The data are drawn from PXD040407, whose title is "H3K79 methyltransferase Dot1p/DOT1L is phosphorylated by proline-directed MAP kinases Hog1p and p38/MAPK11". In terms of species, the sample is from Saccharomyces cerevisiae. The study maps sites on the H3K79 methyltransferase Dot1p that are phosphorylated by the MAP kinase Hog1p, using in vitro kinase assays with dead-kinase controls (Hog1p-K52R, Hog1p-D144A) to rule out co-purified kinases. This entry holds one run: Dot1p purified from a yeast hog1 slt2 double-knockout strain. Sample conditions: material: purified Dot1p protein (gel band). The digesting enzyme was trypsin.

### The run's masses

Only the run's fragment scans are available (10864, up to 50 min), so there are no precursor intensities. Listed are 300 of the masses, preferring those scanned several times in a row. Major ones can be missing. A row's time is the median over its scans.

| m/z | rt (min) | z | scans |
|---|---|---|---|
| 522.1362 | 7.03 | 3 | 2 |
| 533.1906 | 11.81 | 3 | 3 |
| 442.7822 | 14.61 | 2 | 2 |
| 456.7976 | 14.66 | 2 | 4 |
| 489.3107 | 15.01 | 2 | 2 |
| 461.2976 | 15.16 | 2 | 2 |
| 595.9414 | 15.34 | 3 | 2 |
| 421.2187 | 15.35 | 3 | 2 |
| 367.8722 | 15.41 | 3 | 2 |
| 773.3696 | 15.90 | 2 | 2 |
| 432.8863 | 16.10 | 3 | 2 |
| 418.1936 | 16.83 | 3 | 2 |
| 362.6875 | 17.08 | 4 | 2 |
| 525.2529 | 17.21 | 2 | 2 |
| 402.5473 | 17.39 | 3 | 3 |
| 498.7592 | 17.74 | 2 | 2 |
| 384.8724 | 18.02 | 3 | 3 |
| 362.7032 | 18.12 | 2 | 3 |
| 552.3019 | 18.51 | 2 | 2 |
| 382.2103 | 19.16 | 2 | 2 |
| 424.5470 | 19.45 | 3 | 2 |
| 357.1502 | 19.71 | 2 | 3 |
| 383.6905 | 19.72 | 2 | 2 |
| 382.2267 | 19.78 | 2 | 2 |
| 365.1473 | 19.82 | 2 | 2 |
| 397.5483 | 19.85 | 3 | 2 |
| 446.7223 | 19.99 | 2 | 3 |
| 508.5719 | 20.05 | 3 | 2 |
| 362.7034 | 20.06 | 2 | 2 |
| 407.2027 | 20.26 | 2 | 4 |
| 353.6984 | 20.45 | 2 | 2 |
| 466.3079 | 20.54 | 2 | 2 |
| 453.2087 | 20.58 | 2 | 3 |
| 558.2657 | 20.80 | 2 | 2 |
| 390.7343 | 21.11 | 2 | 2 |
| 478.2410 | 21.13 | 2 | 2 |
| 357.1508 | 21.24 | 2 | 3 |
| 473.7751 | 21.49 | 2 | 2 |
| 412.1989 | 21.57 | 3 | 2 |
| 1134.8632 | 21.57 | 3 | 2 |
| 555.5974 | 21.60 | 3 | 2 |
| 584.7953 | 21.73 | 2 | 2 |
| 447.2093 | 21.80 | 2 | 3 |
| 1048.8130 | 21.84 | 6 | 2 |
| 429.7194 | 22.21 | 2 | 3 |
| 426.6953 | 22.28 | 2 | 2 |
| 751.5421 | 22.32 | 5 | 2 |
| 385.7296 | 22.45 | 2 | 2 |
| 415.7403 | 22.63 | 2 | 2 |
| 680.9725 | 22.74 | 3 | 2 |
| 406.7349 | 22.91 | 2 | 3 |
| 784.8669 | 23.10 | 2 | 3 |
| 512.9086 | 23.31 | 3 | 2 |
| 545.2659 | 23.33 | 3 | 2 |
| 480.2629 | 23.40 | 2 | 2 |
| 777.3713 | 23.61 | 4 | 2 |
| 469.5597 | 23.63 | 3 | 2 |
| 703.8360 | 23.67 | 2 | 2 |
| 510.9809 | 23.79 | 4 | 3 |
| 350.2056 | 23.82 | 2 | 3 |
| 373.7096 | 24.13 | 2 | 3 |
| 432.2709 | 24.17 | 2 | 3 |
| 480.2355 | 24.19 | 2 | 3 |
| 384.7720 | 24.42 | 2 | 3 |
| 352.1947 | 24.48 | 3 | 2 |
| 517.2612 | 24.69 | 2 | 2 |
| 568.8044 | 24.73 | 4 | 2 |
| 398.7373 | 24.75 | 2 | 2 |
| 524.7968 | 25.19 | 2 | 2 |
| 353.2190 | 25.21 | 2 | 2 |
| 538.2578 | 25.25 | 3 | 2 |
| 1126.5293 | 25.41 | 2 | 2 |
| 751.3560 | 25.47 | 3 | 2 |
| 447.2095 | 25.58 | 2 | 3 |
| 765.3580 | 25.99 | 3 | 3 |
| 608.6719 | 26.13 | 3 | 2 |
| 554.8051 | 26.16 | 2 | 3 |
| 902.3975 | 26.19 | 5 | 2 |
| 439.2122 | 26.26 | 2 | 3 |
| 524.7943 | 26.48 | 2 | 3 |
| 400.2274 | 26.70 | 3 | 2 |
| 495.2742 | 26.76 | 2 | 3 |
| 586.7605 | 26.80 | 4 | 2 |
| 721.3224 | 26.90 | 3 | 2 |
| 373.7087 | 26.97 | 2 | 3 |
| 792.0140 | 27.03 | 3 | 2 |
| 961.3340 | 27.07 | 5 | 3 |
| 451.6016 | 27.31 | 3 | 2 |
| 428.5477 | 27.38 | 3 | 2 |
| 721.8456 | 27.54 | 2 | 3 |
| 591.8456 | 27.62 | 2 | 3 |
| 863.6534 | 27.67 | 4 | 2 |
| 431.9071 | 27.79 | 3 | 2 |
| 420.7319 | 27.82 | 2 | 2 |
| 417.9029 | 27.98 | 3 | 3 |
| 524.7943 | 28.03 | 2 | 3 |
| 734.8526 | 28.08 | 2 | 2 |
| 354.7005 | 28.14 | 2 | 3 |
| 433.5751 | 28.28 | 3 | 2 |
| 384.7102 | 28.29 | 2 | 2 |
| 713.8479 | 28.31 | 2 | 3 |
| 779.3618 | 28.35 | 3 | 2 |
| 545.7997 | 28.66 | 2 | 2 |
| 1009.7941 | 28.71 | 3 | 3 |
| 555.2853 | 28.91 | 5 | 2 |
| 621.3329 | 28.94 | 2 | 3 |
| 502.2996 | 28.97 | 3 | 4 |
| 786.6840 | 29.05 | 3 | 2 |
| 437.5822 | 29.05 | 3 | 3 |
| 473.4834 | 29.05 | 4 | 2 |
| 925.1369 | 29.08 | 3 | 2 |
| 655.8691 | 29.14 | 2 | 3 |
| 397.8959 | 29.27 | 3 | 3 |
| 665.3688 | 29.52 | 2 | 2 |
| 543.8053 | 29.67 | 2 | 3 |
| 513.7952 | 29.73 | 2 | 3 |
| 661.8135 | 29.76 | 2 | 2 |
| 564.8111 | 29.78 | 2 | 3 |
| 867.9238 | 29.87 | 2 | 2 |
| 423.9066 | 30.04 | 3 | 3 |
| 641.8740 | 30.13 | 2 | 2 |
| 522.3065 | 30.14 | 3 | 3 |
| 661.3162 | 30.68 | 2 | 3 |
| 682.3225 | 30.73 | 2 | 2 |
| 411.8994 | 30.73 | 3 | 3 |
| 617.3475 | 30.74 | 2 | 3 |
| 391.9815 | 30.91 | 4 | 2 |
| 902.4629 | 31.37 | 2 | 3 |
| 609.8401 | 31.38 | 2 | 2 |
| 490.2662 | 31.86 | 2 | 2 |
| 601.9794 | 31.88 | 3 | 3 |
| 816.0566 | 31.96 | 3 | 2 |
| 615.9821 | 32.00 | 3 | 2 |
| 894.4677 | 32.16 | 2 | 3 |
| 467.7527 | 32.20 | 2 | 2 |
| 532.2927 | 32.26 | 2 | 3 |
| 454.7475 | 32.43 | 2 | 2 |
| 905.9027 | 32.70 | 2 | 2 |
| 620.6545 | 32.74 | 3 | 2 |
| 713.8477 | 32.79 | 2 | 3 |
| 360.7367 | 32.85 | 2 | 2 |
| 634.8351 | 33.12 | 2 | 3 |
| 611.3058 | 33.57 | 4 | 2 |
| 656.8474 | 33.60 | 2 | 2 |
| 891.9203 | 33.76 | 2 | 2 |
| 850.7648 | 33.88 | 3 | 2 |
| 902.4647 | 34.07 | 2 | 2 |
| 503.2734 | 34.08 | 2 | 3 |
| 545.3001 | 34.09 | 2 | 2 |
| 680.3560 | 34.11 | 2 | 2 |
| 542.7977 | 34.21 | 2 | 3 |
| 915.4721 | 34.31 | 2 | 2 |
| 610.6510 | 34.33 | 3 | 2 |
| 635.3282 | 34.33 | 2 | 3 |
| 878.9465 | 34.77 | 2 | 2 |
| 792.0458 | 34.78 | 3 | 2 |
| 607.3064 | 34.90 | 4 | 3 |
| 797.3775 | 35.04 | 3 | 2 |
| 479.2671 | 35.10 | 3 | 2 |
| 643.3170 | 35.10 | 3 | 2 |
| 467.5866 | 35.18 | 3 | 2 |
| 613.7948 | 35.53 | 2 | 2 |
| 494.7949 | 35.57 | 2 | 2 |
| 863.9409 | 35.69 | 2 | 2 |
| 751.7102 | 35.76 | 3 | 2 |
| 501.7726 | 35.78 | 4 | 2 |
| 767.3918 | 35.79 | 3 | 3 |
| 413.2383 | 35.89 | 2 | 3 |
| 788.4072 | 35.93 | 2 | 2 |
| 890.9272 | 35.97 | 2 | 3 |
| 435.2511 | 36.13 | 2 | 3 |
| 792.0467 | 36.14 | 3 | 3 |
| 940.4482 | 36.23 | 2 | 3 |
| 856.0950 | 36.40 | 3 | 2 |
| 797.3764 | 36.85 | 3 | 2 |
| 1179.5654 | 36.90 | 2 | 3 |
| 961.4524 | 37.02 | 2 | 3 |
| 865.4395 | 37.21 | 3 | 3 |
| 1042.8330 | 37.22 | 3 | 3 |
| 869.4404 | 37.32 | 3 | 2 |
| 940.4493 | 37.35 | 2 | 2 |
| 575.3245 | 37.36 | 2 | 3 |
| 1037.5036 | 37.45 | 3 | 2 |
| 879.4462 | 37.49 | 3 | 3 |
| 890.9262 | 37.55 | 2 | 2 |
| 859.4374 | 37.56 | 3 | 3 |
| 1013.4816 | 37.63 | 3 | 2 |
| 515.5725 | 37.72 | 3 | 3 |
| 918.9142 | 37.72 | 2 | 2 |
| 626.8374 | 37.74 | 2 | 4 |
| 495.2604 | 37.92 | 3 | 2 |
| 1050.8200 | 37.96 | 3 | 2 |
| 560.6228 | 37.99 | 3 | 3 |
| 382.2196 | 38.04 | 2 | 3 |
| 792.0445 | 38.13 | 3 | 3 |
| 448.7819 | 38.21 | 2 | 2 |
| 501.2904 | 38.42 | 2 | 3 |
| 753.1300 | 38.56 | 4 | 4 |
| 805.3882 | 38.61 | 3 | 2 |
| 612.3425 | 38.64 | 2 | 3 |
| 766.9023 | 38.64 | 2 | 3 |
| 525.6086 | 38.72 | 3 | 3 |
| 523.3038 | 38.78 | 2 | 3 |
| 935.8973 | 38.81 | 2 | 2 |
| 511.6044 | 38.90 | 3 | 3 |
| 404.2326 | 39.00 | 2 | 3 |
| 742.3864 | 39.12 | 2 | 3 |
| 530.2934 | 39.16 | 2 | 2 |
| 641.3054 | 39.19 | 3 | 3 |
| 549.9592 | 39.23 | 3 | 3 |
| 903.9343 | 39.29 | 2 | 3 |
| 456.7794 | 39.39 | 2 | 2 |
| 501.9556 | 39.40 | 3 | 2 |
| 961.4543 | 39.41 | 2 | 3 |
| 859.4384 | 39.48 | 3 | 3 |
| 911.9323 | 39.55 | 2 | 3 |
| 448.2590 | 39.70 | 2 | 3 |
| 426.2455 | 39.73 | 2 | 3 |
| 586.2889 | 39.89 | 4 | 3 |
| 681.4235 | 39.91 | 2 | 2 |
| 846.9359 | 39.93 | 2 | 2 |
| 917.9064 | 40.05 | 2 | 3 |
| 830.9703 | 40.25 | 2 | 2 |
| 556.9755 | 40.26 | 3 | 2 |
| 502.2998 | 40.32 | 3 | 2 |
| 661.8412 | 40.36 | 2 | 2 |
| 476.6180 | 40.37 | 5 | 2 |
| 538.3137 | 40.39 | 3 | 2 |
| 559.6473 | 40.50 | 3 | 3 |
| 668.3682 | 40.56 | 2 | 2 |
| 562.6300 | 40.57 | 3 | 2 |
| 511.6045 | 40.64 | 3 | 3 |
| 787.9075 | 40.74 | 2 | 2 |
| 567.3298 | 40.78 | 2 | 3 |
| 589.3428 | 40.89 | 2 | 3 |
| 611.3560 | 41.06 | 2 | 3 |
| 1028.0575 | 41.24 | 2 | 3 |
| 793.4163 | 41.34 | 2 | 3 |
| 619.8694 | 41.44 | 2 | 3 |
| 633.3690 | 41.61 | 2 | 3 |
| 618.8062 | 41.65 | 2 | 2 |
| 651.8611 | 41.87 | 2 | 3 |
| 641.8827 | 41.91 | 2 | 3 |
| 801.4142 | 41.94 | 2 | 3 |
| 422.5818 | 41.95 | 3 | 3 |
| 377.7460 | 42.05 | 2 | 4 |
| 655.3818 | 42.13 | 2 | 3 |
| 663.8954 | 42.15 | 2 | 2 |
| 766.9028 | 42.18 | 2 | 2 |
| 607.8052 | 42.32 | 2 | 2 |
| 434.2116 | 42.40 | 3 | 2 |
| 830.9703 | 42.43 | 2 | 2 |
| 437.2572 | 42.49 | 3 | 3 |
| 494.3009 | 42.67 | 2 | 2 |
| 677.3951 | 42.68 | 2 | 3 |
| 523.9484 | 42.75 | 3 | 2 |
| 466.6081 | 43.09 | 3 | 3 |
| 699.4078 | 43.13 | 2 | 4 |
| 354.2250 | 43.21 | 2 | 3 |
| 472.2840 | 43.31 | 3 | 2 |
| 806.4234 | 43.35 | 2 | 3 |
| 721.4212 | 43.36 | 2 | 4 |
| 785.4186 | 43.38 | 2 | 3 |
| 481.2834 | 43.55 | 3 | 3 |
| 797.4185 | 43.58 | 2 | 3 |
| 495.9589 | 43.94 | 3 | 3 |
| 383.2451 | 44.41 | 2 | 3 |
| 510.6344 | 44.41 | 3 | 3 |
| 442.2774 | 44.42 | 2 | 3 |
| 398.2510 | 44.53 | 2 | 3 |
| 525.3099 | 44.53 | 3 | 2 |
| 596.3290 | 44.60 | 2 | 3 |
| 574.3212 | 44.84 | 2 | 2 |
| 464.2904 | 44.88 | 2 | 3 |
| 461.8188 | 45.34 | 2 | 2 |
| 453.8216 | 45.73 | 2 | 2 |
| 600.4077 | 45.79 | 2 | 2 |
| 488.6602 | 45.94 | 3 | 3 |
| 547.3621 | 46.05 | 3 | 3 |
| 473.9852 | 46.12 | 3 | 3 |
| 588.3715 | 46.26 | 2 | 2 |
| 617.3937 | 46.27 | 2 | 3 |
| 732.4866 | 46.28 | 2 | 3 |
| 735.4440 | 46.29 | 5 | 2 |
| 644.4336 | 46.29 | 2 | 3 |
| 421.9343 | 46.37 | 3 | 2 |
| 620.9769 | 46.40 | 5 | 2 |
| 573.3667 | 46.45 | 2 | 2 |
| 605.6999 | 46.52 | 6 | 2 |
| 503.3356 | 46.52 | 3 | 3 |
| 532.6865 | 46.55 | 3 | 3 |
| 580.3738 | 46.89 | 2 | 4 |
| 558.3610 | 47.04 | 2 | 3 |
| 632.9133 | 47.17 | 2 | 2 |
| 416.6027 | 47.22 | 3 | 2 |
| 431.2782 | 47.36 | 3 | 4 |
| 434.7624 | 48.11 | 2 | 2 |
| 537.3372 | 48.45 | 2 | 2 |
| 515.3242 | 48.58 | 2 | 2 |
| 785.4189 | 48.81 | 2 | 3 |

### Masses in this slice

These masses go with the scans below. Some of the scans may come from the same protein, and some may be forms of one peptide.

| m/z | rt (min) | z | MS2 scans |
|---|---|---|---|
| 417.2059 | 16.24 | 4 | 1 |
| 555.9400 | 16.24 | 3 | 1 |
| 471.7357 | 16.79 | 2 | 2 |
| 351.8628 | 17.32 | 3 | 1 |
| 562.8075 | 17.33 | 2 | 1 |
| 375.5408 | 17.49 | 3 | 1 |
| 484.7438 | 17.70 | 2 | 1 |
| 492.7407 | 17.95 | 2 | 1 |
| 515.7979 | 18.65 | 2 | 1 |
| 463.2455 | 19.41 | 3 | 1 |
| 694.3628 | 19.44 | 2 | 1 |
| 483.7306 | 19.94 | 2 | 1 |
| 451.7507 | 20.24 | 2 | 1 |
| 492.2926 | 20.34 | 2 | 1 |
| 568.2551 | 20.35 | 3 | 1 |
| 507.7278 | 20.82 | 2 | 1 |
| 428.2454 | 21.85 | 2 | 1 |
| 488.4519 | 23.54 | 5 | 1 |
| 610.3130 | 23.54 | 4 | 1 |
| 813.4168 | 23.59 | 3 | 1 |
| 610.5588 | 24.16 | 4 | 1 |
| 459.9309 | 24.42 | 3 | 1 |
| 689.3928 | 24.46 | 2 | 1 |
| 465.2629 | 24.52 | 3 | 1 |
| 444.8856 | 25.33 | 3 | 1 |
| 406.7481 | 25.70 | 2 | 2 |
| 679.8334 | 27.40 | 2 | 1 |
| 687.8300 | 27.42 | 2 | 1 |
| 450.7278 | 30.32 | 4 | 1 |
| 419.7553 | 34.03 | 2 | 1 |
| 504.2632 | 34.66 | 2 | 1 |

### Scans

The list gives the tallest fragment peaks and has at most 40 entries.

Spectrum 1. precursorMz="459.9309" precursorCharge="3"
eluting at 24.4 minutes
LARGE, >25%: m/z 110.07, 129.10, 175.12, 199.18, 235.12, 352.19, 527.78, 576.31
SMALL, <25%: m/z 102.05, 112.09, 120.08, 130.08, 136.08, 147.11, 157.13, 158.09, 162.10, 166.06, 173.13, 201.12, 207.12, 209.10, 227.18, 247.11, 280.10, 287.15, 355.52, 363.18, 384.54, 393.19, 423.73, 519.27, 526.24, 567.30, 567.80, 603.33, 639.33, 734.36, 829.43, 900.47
Assignments:
mz,ion
175.12,y1 +R
393.19,y3 +MS
603.33,y5 +PI
423.73,y7^2+ +SR
527.78,y9^2+ +HA
352.19,y9^3+
576.31,y10^2+ +P
384.54,y10^3+
227.18,b2 +LL
158.09,y1-NH3
829.43,y7-NH3
900.47,y8-NH3
519.27,y9-NH3^2+
567.30,y10-H2O^2+
567.80,y10-NH3^2+
199.18,a2
207.12,internal-PH-CO
209.10,internal-HA
235.12,internal-PH
110.07,Imm-H
112.09,Imm-R-NH3
Match: LLPHASRPIMSR [secure]

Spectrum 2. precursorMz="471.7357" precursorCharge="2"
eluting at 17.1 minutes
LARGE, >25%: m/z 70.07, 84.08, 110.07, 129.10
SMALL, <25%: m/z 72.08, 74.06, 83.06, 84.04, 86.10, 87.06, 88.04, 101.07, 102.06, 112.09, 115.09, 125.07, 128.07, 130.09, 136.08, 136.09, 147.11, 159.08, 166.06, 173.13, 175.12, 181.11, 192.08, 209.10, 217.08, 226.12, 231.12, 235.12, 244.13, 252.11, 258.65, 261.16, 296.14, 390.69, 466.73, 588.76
Assignments:
mz,ion
147.11,y1 +K
261.16,y2 +N
209.10,b2 +AH
296.14,b3 +S
129.10,y1-H2O
130.09,y1-NH3
244.13,y2-NH3
181.11,a2
84.08,Imm-K-NH3
86.10,Imm-L/I
87.06,Imm-N
88.04,Imm-D
110.07,Imm-H
Match: AHSIASDNK [secure]

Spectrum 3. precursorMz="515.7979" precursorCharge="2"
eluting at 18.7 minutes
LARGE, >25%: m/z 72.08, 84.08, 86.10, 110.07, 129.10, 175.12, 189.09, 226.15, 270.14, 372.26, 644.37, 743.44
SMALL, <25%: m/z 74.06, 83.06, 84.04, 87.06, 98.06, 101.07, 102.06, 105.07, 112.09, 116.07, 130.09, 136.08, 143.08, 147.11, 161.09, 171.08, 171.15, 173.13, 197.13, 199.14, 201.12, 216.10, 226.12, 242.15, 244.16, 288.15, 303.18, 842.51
Assignments:
mz,ion
147.11,y1 +K
372.26,y3 +PK
644.37,y6 +SAN
743.44,y7 +V
842.51,y8 +V
189.09,b2 +ST
288.15,b3 +V
129.10,y1-H2O
130.09,y1-NH3
171.08,b2-H2O
270.14,b3-H2O
161.09,a2
171.15,internal-VV-CO
173.13,internal-TV-CO
199.14,internal-VV
201.12,internal-TV
226.15,internal-PK
72.08,Imm-V
74.06,Imm-T
84.08,Imm-K-NH3
87.06,Imm-N
Match: STVVSANPKK [secure]

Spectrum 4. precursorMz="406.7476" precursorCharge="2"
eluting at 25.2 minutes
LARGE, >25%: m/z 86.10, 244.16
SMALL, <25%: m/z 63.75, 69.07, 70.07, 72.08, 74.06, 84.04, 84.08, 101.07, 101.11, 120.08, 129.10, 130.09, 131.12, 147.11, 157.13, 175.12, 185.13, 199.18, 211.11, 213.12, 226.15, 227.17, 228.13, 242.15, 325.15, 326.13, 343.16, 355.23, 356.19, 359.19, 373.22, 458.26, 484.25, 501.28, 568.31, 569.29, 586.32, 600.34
Assignments:
mz,ion
147.11,y1 +K
244.16,y2 +P
359.19,y3 +D
458.26,y4 +V
586.32,y5 +Q
227.17,b2 +IL
355.23,b3 +Q
129.10,y1-H2O
130.09,y1-NH3
226.15,y2-H2O
568.31,y5-H2O
569.29,y5-NH3
199.18,a2
228.13,internal-QV
242.15,internal-LQ
343.16,internal-QVD
70.07,Imm-P
72.08,Imm-V
84.04,Imm-Q-NH3
84.08,Imm-K-NH3
86.10,Imm-L/I
101.07,Imm-Q
101.11,Imm-K
Match: ILQVDPK [secure]

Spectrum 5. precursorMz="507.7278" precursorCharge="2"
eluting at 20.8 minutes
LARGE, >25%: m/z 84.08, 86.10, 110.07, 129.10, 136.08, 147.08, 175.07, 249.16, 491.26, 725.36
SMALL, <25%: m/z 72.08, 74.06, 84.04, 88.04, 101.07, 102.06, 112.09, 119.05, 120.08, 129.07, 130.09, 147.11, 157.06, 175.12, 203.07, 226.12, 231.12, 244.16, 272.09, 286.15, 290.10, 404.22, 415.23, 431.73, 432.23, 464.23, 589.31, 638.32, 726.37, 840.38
Assignments:
mz,ion
175.12,y1 +R
404.22,y3 +TQ
491.26,y4 +S
638.32,y5 +F
725.36,y6 +S
840.38,y7 +D
175.07,b2 +SS
290.10,b3 +D
286.15,y2-NH3
157.06,b2-H2O
272.09,b3-H2O
147.08,a2
74.06,Imm-T
84.04,Imm-Q-NH3
88.04,Imm-D
101.07,Imm-Q
112.09,Imm-R-NH3
120.08,Imm-F
Match: SSDSFSTQR [secure]

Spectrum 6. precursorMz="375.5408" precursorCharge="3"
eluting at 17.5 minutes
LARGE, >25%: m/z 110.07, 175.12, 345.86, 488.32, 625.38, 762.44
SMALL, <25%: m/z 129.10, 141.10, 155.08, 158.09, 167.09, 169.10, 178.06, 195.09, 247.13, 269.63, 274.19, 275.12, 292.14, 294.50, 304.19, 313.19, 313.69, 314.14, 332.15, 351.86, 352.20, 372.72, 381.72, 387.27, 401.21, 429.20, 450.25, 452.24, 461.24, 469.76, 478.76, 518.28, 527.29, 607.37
Assignments:
mz,ion
175.12,y1 +R
274.19,y2 +V
387.27,y3 +L
488.32,y4 +T
625.38,y5 +H
313.19,y5^2+
762.44,y6 +H
381.72,y6^2+
450.25,y7^2+ +H
478.76,y8^2+ +G
527.29,y9^2+ +P
351.86,y9^3+
169.10,b2 +AP
158.09,y1-NH3
607.37,y5-H2O
304.19,y5-H2O^2+
372.72,y6-H2O^2+
469.76,y8-H2O^2+
518.28,y9-H2O^2+
141.10,a2
155.08,internal-PG
167.09,internal-GH-CO
195.09,internal-GH
247.13,internal-HH-CO
275.12,internal-HH
292.14,internal-PGH
332.15,internal-GHH
352.20,internal-HTL
429.20,internal-PGHH
110.07,Imm-H
Match: APGHHHTLVR [secure]

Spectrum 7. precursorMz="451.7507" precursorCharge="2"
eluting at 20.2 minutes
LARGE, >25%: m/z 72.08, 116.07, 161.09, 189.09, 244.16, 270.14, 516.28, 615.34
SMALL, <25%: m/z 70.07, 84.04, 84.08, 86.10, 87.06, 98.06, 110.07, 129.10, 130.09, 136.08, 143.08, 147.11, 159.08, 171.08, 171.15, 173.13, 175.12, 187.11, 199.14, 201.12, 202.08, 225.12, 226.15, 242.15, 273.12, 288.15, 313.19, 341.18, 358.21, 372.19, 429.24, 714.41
Against scan 3, this peptide measures about 128.09 Da lighter. The peaks in common include scan 3's b2, b3 and y1. Shifted by that mass: scan 3's y3 to 244.16 (y2 here), y6 to 516.28 (y5 here), y7 to 615.34 (y6 here), y8 to 714.41 (y7 here).
Assignments:
mz,ion
147.11,y1 +K
244.16,y2 +P
358.21,y3 +N
429.24,y4 +A
516.28,y5 +S
615.34,y6 +V
714.41,y7 +V
189.09,b2 +ST
288.15,b3 +V
129.10,y1-H2O
130.09,y1-NH3
226.15,y2-H2O
341.18,y3-NH3
171.08,b2-H2O
270.14,b3-H2O
161.09,a2
159.08,internal-SA
171.15,internal-VV-CO
173.13,internal-TV-CO
187.11,internal-VS
199.14,internal-VV
201.12,internal-TV
273.12,internal-SAN
372.19,internal-VSAN
70.07,Imm-P
72.08,Imm-V
84.08,Imm-K-NH3
87.06,Imm-N
Match: STVVSANPK [secure]

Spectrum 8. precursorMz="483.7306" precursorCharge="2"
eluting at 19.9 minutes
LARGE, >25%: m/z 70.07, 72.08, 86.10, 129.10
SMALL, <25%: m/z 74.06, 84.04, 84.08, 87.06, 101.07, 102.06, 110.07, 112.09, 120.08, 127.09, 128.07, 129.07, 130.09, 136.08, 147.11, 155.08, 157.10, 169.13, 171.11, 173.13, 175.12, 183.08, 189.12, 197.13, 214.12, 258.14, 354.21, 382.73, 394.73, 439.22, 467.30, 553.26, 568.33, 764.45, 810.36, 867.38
Assignments:
mz,ion
147.11,y1 +K
439.22,y3 +YE
553.26,y4 +N
810.36,y7 +GAE
867.38,y8 +G
157.10,b2 +VG
214.12,b3 +G
130.09,y1-NH3
258.14,y2-H2O
129.10,a2
101.07,internal-GA-CO
129.07,internal-GA
72.08,Imm-V
84.04,Imm-E-H2O
84.08,Imm-K-NH3
87.06,Imm-N
102.06,Imm-E
136.08,Imm-Y
Match: VGGAENYEK [secure]

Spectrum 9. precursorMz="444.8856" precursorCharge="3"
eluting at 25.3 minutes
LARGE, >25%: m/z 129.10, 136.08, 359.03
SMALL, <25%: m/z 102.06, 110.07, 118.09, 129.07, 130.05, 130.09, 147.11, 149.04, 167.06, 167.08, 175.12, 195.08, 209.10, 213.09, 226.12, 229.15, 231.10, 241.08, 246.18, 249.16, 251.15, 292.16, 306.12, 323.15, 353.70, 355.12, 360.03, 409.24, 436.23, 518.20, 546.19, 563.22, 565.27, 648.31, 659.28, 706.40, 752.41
Assignments:
mz,ion
118.09,y1 +V
246.18,y2 +K
409.24,y3 +Y
752.41,y6 +LET
229.15,y2-NH3
436.23,y7-H2O^2+
241.08,b2-H2O
355.12,b3-H2O
563.22,b5-H2O
102.06,a1
231.10,a2
323.15,internal-NAH
110.07,Imm-H
136.08,Imm-Y
Match: EENAHLETYKV [probable]

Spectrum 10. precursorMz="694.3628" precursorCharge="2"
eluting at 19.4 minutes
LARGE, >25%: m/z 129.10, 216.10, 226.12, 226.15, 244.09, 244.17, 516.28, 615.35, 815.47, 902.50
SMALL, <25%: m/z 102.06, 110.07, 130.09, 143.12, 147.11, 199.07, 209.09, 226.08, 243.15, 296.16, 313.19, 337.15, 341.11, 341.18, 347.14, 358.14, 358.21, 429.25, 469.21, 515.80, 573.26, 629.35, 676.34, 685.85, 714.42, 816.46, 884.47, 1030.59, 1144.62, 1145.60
Relative to scan 7, the neutral mass is about 485.22 Da heavier. Recurring here: that scan's y1, y2, y3, y4, y5, y6 and y7.
Assignments:
mz,ion
147.11,y1 +K
244.17,y2 +P
358.21,y3 +N
429.25,y4 +A
516.28,y5 +S
615.35,y6 +V
714.42,y7 +V
815.47,y8 +T
902.50,y9 +S
1030.59,y10 +K
515.80,y10^2+
244.09,b2 +NE
358.14,b3 +N
573.26,b5 +KS
129.10,y1-H2O
130.09,y1-NH3
226.15,y2-H2O
341.18,y3-NH3
226.08,b2-H2O
341.11,b3-NH3
469.21,b4-NH3
216.10,a2
685.85,precursor-NH3^2+
243.15,internal-NK
102.06,Imm-E
Match: NENKSTVVSANPK [secure]

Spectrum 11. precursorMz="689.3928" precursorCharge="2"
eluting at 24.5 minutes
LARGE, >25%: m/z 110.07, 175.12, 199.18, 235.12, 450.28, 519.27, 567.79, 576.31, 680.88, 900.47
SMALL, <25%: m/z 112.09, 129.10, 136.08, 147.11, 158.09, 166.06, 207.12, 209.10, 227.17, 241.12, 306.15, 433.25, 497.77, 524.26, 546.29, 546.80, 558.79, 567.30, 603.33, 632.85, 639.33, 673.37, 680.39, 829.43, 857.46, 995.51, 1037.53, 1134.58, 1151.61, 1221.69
The same neutral mass as scan 1, in a different charge state and at about the same time. The peaks in common include that scan's b2, y1, y5 and y10^2+.
Assignments:
mz,ion
175.12,y1 +R
603.33,y5
1151.61,y10
576.31,y10^2+
632.85,y11^2+ +L
227.17,b2 +LL
158.09,y1-NH3
829.43,y7-NH3
900.47,y8-NH3
1037.53,y9-NH3
519.27,y9-NH3^2+
1134.58,y10-NH3
567.30,y10-H2O^2+
567.79,y10-NH3^2+
199.18,a2
680.39,precursor-H2O^2+
680.88,precursor-NH3^2+
207.12,internal-PH-CO
209.10,internal-HA
235.12,internal-PH
306.15,internal-PHA
110.07,Imm-H
112.09,Imm-R-NH3
Match: LLPHASRPIMSR [probable]

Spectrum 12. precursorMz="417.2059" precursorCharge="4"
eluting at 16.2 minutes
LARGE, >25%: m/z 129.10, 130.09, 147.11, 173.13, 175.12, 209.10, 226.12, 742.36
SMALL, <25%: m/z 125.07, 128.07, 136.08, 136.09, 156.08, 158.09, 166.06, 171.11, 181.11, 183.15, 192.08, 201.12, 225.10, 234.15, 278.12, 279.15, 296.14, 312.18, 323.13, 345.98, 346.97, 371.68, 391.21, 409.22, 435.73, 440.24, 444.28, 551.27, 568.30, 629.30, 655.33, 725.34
Assignments:
mz,ion
175.12,y1 +R
312.18,y2 +H
440.24,y3 +Q
568.30,y4 +Q
655.33,y5 +S
742.36,y6 +S
371.68,y6^2+
435.73,y7^2+ +K
629.30,y11^2+
209.10,b2 +AH
296.14,b3 +S
409.22,b4 +I
158.09,y1-NH3
551.27,y4-NH3
725.34,y6-NH3
278.12,b3-H2O
391.21,b4-H2O
181.11,a2
173.13,internal-SI-CO
201.12,internal-SI
225.10,internal-HS
Match: AHSIASDNKSSQQHR [secure]

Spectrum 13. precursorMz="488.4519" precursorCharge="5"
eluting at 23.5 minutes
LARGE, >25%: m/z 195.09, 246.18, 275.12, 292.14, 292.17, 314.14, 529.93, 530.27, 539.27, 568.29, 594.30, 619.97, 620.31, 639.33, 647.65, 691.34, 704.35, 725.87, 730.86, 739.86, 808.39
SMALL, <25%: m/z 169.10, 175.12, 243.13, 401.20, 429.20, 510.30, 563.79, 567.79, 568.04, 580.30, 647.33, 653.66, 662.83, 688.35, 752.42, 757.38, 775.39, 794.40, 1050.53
Assignments:
mz,ion
246.18,y2 +KV
510.30,y4 +TY
639.33,y5 +E
752.42,y6 +L
794.40,y13^2+
529.93,y13^3+
757.38,y19^3+
169.10,b2 +AP
739.86,b13^2+
775.39,b14^2+ +A
730.86,b13-H2O^2+
292.14,internal-PGH
429.20,internal-PGHH
530.27,y13^3+ M+1
Match: APGHHHTLVREENAHLETYKV [probable]

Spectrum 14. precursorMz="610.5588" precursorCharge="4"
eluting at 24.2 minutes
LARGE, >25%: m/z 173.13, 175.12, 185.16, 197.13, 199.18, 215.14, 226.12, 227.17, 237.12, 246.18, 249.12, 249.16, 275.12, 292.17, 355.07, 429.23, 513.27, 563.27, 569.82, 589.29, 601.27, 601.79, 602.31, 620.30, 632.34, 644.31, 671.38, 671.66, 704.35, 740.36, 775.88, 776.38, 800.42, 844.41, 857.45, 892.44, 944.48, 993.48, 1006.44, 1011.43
Assignments:
mz,ion
246.18,y2 +KV
226.12,b3 +APG
740.36,b13^2+
775.88,b14^2+ +A
844.41,b15^2+ +H
563.27,b15^3+
892.44,b16-NH3^2+
776.38,b14^2+ M+1
Match: APGHHHTLVREEN[+0.9840]AHLETYKV [uncertain]

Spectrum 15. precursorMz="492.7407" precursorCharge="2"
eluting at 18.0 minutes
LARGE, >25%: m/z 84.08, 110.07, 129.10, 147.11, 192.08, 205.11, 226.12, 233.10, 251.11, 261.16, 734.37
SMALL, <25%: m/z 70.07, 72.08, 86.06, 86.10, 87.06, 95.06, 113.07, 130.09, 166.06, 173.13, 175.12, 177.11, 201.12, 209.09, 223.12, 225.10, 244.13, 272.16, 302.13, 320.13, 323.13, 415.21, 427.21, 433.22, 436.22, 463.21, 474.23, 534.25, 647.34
Compared with scan 2, this peptide measures about 42.01 Da heavier. The peaks in common include that scan's y1 and y2. Shifted by that mass: that scan's b2 to 251.11.
Assignments:
mz,ion
147.11,y1 +K
261.16,y2 +N
463.21,y4 +SD
534.25,y5 +A
647.34,y6 +I
734.37,y7 +S
436.22,y8^2+ +H
251.11,b2 +[+42.0106]-AH
226.12,b4^2+ +SI
129.10,y1-H2O
130.09,y1-NH3
244.13,y2-NH3
427.21,y8-H2O^2+
233.10,b2-H2O
320.13,b3-H2O
433.22,b4-H2O
86.06,a1
223.12,a2
173.13,internal-SI-CO
201.12,internal-SI
225.10,internal-HS
272.16,internal-SIA
84.08,Imm-K-NH3
86.10,Imm-L/I
87.06,Imm-N
110.07,Imm-H
Match: [+42.0106]-AHSIASDNK [probable]

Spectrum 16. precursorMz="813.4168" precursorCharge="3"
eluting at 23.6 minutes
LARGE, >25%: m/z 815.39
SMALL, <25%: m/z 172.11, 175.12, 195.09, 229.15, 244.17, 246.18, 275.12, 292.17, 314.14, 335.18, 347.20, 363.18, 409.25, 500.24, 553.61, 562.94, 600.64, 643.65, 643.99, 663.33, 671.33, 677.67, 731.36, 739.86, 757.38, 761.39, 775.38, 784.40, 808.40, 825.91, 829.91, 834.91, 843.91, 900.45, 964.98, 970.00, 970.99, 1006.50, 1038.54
Same neutral mass as scan 13, in a different charge state and at about the same time. Shared peaks include that scan's b13^2+, b14^2+, y2 and y19^3+.
Assignments:
mz,ion
246.18,y2 +KV
409.25,y3 +Y
970.00,y16^2+
1038.54,y17^2+ +H
757.38,y19^3+ +GH
363.18,b4
500.24,b5 +H
739.86,b13^2+
775.38,b14^2+ +A
843.91,b15^2+ +H
900.45,b16^2+ +L
964.98,b17^2+ +E
229.15,y2-NH3
731.36,b13-NH3^2+
834.91,b15-H2O^2+
1006.50,b18-H2O^2+
335.18,a4
Match: APGHHHTLVREENAHLETYKV [probable]

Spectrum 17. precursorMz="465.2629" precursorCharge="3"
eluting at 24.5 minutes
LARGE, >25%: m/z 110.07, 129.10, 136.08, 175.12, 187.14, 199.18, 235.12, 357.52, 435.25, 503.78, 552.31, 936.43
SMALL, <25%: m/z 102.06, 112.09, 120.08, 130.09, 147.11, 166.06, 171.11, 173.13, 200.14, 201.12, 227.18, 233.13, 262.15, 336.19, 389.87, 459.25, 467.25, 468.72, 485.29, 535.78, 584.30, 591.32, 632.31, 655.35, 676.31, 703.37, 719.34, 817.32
Compared with scan 11, this peptide measures about 16.00 Da heavier. Shared peaks include that scan's b2 and y1. Shifted by that mass, divided by the ion's charge: scan 11's y10^2+ to 584.30.
Assignments:
mz,ion
175.12,y1 +R
262.15,y2 +S
467.25,y8^2+
535.78,y9^2+ +H
357.52,y9^3+
584.30,y10^2+ +P
389.87,y10^3+
227.18,b2 +LL
435.25,y8-CH4SO^2+
503.78,y9-CH4SO^2+
552.31,y10-CH4SO^2+
199.18,a2
110.07,Imm-H
112.09,Imm-R-NH3
Match: LLPHASRPIM[+15.9949]SR [probable]

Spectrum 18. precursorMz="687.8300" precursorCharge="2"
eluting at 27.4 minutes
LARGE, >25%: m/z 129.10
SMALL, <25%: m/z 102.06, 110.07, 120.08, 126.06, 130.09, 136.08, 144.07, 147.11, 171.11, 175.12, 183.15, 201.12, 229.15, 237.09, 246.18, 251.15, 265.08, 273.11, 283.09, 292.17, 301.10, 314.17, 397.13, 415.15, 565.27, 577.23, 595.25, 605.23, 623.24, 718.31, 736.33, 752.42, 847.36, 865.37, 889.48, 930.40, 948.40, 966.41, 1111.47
Assignments:
mz,ion
246.18,y2 +KV
752.42,y6
889.48,y7 +H
301.10,b2 +[+42.0106]-EE
415.15,b3 +N
623.24,b5 +AH
736.33,b6 +L
865.37,b7 +E
966.41,b8 +T
229.15,y2-NH3
283.09,b2-H2O
397.13,b3-H2O
605.23,b5-H2O
718.31,b6-H2O
847.36,b7-H2O
948.40,b8-H2O
1111.47,b9-H2O
144.07,a1
273.11,a2
595.25,a5
251.15,internal-HL
292.17,internal-YK
102.06,Imm-E
110.07,Imm-H
136.08,Imm-Y
Match: [+42.0106]-EENAHLETYKV [favoured]

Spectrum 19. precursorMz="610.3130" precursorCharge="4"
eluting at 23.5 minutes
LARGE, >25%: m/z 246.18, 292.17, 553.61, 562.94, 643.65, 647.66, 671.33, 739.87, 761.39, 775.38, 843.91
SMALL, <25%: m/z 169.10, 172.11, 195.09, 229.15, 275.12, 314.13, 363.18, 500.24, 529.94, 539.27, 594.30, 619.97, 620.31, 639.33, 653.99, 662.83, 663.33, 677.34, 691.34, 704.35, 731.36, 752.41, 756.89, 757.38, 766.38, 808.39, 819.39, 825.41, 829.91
The same neutral mass as scan 13, at another charge and at about the same time. Recurring here: that scan's b2, b13^2+, b14^2+, y2, y5, y6 and y19^3+.
Assignments:
mz,ion
246.18,y2 +KV
639.33,y5 +ETY
752.41,y6 +L
757.38,y19^3+
169.10,b2 +AP
363.18,b4 +GH
500.24,b5 +H
739.87,b13^2+
775.38,b14^2+ +A
843.91,b15^2+ +H
562.94,b15^3+
643.65,b17^3+ +LE
677.34,b18^3+ +T
229.15,y2-NH3
766.38,b14-H2O^2+
195.09,internal-GH
275.12,internal-HH
292.17,internal-YK
Match: APGHHHTLVREENAHLETYKV [secure]

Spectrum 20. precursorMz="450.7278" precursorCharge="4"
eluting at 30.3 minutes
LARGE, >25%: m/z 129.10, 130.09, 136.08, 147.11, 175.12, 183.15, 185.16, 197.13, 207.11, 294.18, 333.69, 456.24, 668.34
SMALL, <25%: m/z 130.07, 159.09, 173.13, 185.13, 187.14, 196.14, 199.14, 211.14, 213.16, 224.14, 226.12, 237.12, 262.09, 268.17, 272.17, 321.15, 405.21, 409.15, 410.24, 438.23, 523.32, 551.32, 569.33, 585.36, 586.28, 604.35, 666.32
Assignments:
mz,ion
147.11,y1 +K
294.18,y2 +F
666.32,y5 +GWE
129.10,y1-H2O
130.09,y1-NH3
405.21,y3-H2O
224.14,b2-H2O
159.09,Imm-W
Match: QLISGM[+15.9949]THHLGWEFK [uncertain]

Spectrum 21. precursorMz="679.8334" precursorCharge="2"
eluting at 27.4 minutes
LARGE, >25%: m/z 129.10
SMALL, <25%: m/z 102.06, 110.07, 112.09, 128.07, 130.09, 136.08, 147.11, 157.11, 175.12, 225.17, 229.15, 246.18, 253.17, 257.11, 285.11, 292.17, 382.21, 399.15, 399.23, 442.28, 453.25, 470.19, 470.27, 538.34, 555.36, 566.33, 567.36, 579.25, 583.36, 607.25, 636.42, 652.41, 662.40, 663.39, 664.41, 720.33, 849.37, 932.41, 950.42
Assignments:
mz,ion
246.18,y2 +KV
285.11,b2 +[+26.0157]-EE
399.15,b3 +N
470.19,b4 +A
607.25,b5 +H
720.33,b6 +L
849.37,b7 +E
950.42,b8 +T
229.15,y2-NH3
932.41,b8-H2O
128.07,a1
257.11,a2
579.25,a5
102.06,Imm-E
110.07,Imm-H
136.08,Imm-Y
Match: [+26.0157]-EENAHLETYKV [probable]

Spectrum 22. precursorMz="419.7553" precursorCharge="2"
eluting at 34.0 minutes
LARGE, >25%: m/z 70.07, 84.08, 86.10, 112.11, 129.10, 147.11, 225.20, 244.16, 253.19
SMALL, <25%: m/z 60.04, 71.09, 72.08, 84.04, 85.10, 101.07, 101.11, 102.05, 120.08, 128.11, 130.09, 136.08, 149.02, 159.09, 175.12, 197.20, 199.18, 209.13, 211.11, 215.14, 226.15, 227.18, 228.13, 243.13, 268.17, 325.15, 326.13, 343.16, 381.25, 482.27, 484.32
Against scan 4, this peptide measures about 26.02 Da heavier. Shared peaks include scan 4's y1 and y2. Shifted by that mass: scan 4's b2 to 253.19, b3 to 381.25.
Assignments:
mz,ion
147.11,y1 +K
244.16,y2 +P
253.19,b2 +[+26.0157]-IL
381.25,b3 +Q
129.10,y1-H2O
130.09,y1-NH3
226.15,y2-H2O
112.11,a1
225.20,a2
228.13,internal-QV
343.16,internal-QVD
70.07,Imm-P
72.08,Imm-V
84.04,Imm-Q-NH3
84.08,Imm-K-NH3
86.10,Imm-L/I
101.07,Imm-Q
101.11,Imm-K
Match: [+26.0157]-ILQVDPK [probable]

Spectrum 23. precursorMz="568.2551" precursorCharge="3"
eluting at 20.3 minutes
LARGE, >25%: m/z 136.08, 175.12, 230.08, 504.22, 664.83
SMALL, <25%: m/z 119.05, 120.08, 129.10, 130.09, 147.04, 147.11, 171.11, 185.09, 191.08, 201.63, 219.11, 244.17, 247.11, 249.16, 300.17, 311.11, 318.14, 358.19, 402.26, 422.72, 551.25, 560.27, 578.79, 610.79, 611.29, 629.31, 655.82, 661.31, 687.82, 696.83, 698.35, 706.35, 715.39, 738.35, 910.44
Assignments:
mz,ion
175.12,y1 +R
402.26,y3 +AR
201.63,y3^2+
715.39,y6 +PTD
358.19,y6^2+
422.72,y7^2+ +E
560.27,y9^2+ +QM[+15.9949]
610.79,y10^2+ +T
661.31,y11^2+ +T
696.83,y12^2+ +A
311.11,b2 +YM[+15.9949]
698.35,y6-NH3
551.25,y9-H2O^2+
578.79,y10-CH4SO^2+
629.31,y11-CH4SO^2+
664.83,y12-CH4SO^2+
687.82,y12-H2O^2+
247.11,b2-CH4SO
318.14,b3-CH4SO
136.08,Imm-Y
611.29,y10^2+ M+1
Match: YM[+15.9949]ATTQM[+15.9949]EPTDARR [secure]

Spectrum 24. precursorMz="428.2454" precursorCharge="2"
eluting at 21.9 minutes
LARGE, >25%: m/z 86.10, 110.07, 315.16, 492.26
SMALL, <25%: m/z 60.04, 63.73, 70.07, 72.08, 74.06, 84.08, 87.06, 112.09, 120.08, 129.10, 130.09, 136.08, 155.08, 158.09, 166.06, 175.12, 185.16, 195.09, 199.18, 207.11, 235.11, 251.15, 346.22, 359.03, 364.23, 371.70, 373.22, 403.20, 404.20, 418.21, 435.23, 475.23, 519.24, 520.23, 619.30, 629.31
Assignments:
mz,ion
175.12,y1 +R
435.23,y3 +PY
492.26,y4 +G
629.31,y5 +H
315.16,y5^2+
371.70,y6^2+ +I
364.23,b3 +IIH
158.09,y1-NH3
418.21,y3-NH3
475.23,y4-NH3
346.22,b3-H2O
199.18,a2
155.08,internal-GP
195.09,internal-HG
251.15,internal-IH
70.07,Imm-P
86.10,Imm-L/I
110.07,Imm-H
112.09,Imm-R-NH3
136.08,Imm-Y
Match: IIHGPYR [probable]

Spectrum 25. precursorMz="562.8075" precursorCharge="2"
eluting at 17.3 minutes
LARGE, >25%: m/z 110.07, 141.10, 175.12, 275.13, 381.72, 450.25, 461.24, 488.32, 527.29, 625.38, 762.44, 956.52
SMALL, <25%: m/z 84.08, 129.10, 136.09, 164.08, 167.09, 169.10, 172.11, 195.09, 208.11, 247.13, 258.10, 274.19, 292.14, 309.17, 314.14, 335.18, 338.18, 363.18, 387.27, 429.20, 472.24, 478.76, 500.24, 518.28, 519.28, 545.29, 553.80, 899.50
Same neutral mass as scan 6, at another charge and at about the same time. Shared peaks include scan 6's y3, y4, y5, y6, y6^2+, y7^2+, y8^2+ and y9^2+.
Assignments:
mz,ion
175.12,y1 +R
274.19,y2 +V
387.27,y3 +L
488.32,y4 +T
625.38,y5 +H
762.44,y6 +H
381.72,y6^2+
899.50,y7 +H
450.25,y7^2+
956.52,y8 +G
478.76,y8^2+
527.29,y9^2+ +P
169.10,b2 +AP
363.18,b4 +GH
500.24,b5 +H
518.28,y9-H2O^2+
208.11,b3-H2O
141.10,a2
335.18,a4
472.24,a5
553.80,precursor-H2O^2+
167.09,internal-GH-CO
195.09,internal-GH
247.13,internal-HH-CO
275.13,internal-HH
292.14,internal-PGH
429.20,internal-PGHH
110.07,Imm-H
Match: APGHHHTLVR [secure]

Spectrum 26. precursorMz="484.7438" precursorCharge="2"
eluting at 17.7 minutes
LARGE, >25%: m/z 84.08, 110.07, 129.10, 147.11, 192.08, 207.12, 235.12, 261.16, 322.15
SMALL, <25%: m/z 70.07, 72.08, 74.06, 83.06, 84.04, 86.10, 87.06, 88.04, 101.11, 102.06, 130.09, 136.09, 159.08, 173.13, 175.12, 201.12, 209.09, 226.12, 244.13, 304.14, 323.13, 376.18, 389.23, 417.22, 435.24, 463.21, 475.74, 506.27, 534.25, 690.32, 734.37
Against scan 2, this peptide measures about 26.02 Da heavier. Shared peaks include that scan's y1 and y2. Moved by the same mass: that scan's b2 to 235.12, b3 to 322.15.
Assignments:
mz,ion
147.11,y1 +K
261.16,y2 +N
376.18,y3 +D
463.21,y4 +S
534.25,y5 +A
734.37,y7 +SI
235.12,b2 +[+26.0157]-AH
322.15,b3 +S
435.24,b4 +I
506.27,b5 +A
129.10,y1-H2O
130.09,y1-NH3
244.13,y2-NH3
304.14,b3-H2O
417.22,b4-H2O
690.32,b7-H2O
70.07,a1
207.12,a2
475.74,precursor-H2O^2+
159.08,internal-AS
173.13,internal-SI-CO
201.12,internal-SI
84.08,Imm-K-NH3
86.10,Imm-L/I
87.06,Imm-N
88.04,Imm-D
101.11,Imm-K
110.07,Imm-H
Match: [+26.0157]-AHSIASDNK [probable]

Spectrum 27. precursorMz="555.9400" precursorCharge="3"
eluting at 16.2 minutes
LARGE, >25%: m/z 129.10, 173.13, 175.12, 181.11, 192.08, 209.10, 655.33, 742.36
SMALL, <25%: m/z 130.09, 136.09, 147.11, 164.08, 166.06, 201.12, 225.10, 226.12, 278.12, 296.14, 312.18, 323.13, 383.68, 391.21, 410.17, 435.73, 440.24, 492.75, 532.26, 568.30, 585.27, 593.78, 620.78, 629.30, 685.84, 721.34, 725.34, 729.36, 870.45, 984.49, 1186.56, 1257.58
The same neutral mass as scan 12, in a different charge state and at about the same time. The peaks in common include scan 12's b3, y1, y2, y3, y5, y6, y7^2+ and y11^2+.
Assignments:
mz,ion
175.12,y1 +R
312.18,y2 +H
440.24,y3 +Q
655.33,y5 +SQ
742.36,y6 +S
870.45,y7 +K
435.73,y7^2+
492.75,y8^2+ +N
1186.56,y10 +SD
593.78,y10^2+
1257.58,y11 +A
629.30,y11^2+
685.84,y12^2+ +I
729.36,y13^2+ +S
532.26,y14^3+ +H
209.10,b2 +AH
296.14,b3 +S
725.34,y6-NH3
585.27,y10-NH3^2+
620.78,y11-NH3^2+
278.12,b3-H2O
391.21,b4-H2O
181.11,a2
173.13,internal-SI-CO
201.12,internal-SI
225.10,internal-HS
Match: AHSIASDNKSSQQHR [secure]

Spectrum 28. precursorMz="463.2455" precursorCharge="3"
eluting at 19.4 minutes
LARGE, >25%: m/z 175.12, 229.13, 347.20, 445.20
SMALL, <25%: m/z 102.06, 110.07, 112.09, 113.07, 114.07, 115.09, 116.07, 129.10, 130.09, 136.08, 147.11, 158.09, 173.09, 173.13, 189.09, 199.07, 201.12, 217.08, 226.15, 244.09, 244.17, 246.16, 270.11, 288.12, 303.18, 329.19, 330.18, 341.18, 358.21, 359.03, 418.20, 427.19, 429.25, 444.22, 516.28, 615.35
Same neutral mass as scan 10, at another charge and at about the same time. The peaks in common include that scan's b2, y1, y2, y3, y4, y5 and y6.
Assignments:
mz,ion
147.11,y1 +K
244.17,y2 +P
358.21,y3 +N
429.25,y4 +A
516.28,y5 +S
615.35,y6 +V
244.09,b2 +NE
129.10,y1-H2O
130.09,y1-NH3
226.15,y2-H2O
341.18,y3-NH3
102.06,Imm-E
Match: NENKSTVVSANPK [probable]

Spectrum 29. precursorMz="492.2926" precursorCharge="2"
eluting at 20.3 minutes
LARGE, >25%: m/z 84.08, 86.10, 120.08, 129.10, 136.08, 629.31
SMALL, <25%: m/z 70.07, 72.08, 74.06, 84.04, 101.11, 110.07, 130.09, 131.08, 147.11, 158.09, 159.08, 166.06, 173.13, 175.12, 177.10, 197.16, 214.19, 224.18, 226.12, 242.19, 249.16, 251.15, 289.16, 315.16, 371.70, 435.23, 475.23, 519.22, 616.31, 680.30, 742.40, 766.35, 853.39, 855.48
Against scan 24, this peptide measures about 128.09 Da heavier. Recurring here: scan 24's y1, y3, y5, y5^2+ and y6^2+.
Assignments:
mz,ion
175.12,y1 +R
435.23,y3 +PY
629.31,y5 +HG
315.16,y5^2+
742.40,y6 +I
371.70,y6^2+
855.48,y7 +I
242.19,b2 +KI
158.09,y1-NH3
475.23,y4-NH3
224.18,b2-H2O
101.11,a1
214.19,a2
70.07,Imm-P
84.08,Imm-K-NH3
86.10,Imm-L/I
110.07,Imm-H
136.08,Imm-Y
Match: KIIHGPYR [secure]

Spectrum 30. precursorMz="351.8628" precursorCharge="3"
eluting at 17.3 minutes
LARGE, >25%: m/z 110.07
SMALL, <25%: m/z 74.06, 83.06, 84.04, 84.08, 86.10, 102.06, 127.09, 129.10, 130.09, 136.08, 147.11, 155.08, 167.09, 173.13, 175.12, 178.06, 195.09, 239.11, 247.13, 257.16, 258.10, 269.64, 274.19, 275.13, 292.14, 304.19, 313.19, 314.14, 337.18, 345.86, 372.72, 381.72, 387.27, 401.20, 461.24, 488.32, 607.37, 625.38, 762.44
Against scan 25, the neutral mass is about 71.03 Da lighter. The peaks in common include scan 25's y1, y2, y3, y4, y5, y6 and y6^2+. Moved by the same mass: scan 25's b4 to 292.14 (b3 here).
Assignments:
mz,ion
175.12,y1 +R
274.19,y2 +V
387.27,y3 +L
488.32,y4 +T
625.38,y5 +H
313.19,y5^2+
762.44,y6 +H
381.72,y6^2+
155.08,b2 +PG
292.14,b3 +H
257.16,y2-NH3
607.37,y5-H2O
304.19,y5-H2O^2+
372.72,y6-H2O^2+
127.09,a2
345.86,precursor-H2O^3+
167.09,internal-GH-CO
195.09,internal-GH
239.11,internal-HT
247.13,internal-HH-CO
275.13,internal-HH
74.06,Imm-T
86.10,Imm-L/I
110.07,Imm-H
Match: PGHHHTLVR [secure]

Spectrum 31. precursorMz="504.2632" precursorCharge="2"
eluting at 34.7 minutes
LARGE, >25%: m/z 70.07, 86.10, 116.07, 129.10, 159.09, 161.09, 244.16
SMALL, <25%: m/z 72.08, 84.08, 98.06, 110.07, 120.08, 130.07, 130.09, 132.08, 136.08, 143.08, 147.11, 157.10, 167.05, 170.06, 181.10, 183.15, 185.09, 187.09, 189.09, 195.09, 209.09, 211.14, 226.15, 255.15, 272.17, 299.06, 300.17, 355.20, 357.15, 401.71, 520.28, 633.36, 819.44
Assignments:
mz,ion
147.11,y1 +K
244.16,y2 +P
520.28,y4 +FE
633.36,y5 +L
819.44,y6 +W
189.09,b2 +ST
129.10,y1-H2O
130.09,y1-NH3
226.15,y2-H2O
355.20,y3-H2O
401.71,y6-NH3^2+
357.15,b3-H2O
161.09,a2
272.17,internal-WL-CO
300.17,internal-WL
70.07,Imm-P
84.08,Imm-K-NH3
86.10,Imm-L/I
120.08,Imm-F
159.09,Imm-W
Match: STWLFEPK [secure]

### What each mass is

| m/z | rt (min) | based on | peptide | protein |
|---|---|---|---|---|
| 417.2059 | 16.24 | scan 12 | AHSIASDNKSSQQHR | HRK1 |
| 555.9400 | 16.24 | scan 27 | AHSIASDNKSSQQHR | HRK1 |
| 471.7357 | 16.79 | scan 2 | AHSIASDNK | HRK1 |
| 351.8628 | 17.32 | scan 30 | PGHHHTLVR | HRK1 |
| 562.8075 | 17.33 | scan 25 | APGHHHTLVR | HRK1 |
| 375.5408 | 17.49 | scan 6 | APGHHHTLVR | HRK1 |
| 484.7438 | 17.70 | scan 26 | [+26.0157]-AHSIASDNK | HRK1 |
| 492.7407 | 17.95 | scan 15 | [+42.0106]-AHSIASDNK | HRK1 |
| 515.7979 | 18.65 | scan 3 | STVVSANPKK | HRK1 |
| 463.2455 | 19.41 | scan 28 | NENKSTVVSANPK | HRK1 |
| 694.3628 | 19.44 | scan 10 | NENKSTVVSANPK | HRK1 |
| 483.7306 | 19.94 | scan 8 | VGGAENYEK | APE2 |
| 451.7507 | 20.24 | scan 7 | STVVSANPK | HRK1 |
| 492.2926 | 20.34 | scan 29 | KIIHGPYR | HRK1 |
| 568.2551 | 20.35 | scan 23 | YM[+15.9949]ATTQM[+15.9949]EPTDARR | APE2 |
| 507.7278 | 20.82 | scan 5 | SSDSFSTQR | APE2 |
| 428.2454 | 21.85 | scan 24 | IIHGPYR | HRK1 |
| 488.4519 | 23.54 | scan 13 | APGHHHTLVREENAHLETYKV | HRK1 |
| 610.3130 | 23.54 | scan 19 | APGHHHTLVREENAHLETYKV | HRK1 |
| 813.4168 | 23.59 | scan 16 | APGHHHTLVREENAHLETYKV | HRK1 |
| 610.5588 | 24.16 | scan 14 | APGHHHTLVREEN[+0.9840]AHLETYKV (only a guess) | HRK1, if the peptide is right |
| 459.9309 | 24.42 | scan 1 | LLPHASRPIMSR | HRK1 |
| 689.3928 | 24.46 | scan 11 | LLPHASRPIMSR | HRK1 |
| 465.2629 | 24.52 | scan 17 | LLPHASRPIM[+15.9949]SR | HRK1 |
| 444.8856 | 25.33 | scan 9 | EENAHLETYKV | HRK1 |
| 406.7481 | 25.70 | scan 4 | ILQVDPK | HRK1 |
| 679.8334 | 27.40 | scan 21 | [+26.0157]-EENAHLETYKV | HRK1 |
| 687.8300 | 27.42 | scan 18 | [+42.0106]-EENAHLETYKV (uncertain) | HRK1, if the peptide is right |
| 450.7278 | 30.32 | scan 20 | QLISGM[+15.9949]THHLGWEFK (uncertain) | APE2, if the peptide is right |
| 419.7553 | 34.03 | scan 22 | [+26.0157]-ILQVDPK | HRK1 |
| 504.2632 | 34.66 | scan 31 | STWLFEPK | APE2 |

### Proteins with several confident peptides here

- Scans 1, 2, 3, 4, 6, 7, 9, 10, 11, 12, 13, 15, 16, 17, 19, 21, 22, 24, 25, 26, 27, 28, 29 and 30: 13 peptides of Serine/threonine-protein kinase HRK1 (HRK1, Q08732). These scans cover residues 545-558, 659-673, 679-686, 690-708 and 739-759 of its 759 residues. Scans 14 and 18 may belong here too.
- Scans 5, 8, 23 and 31: 4 peptides of Aminopeptidase 2, mitochondrial (APE2, P32454). These scans cover residues 221-234, 698-705, 732-740 and 791-799 of its 952 residues. Scan 20 may belong here too.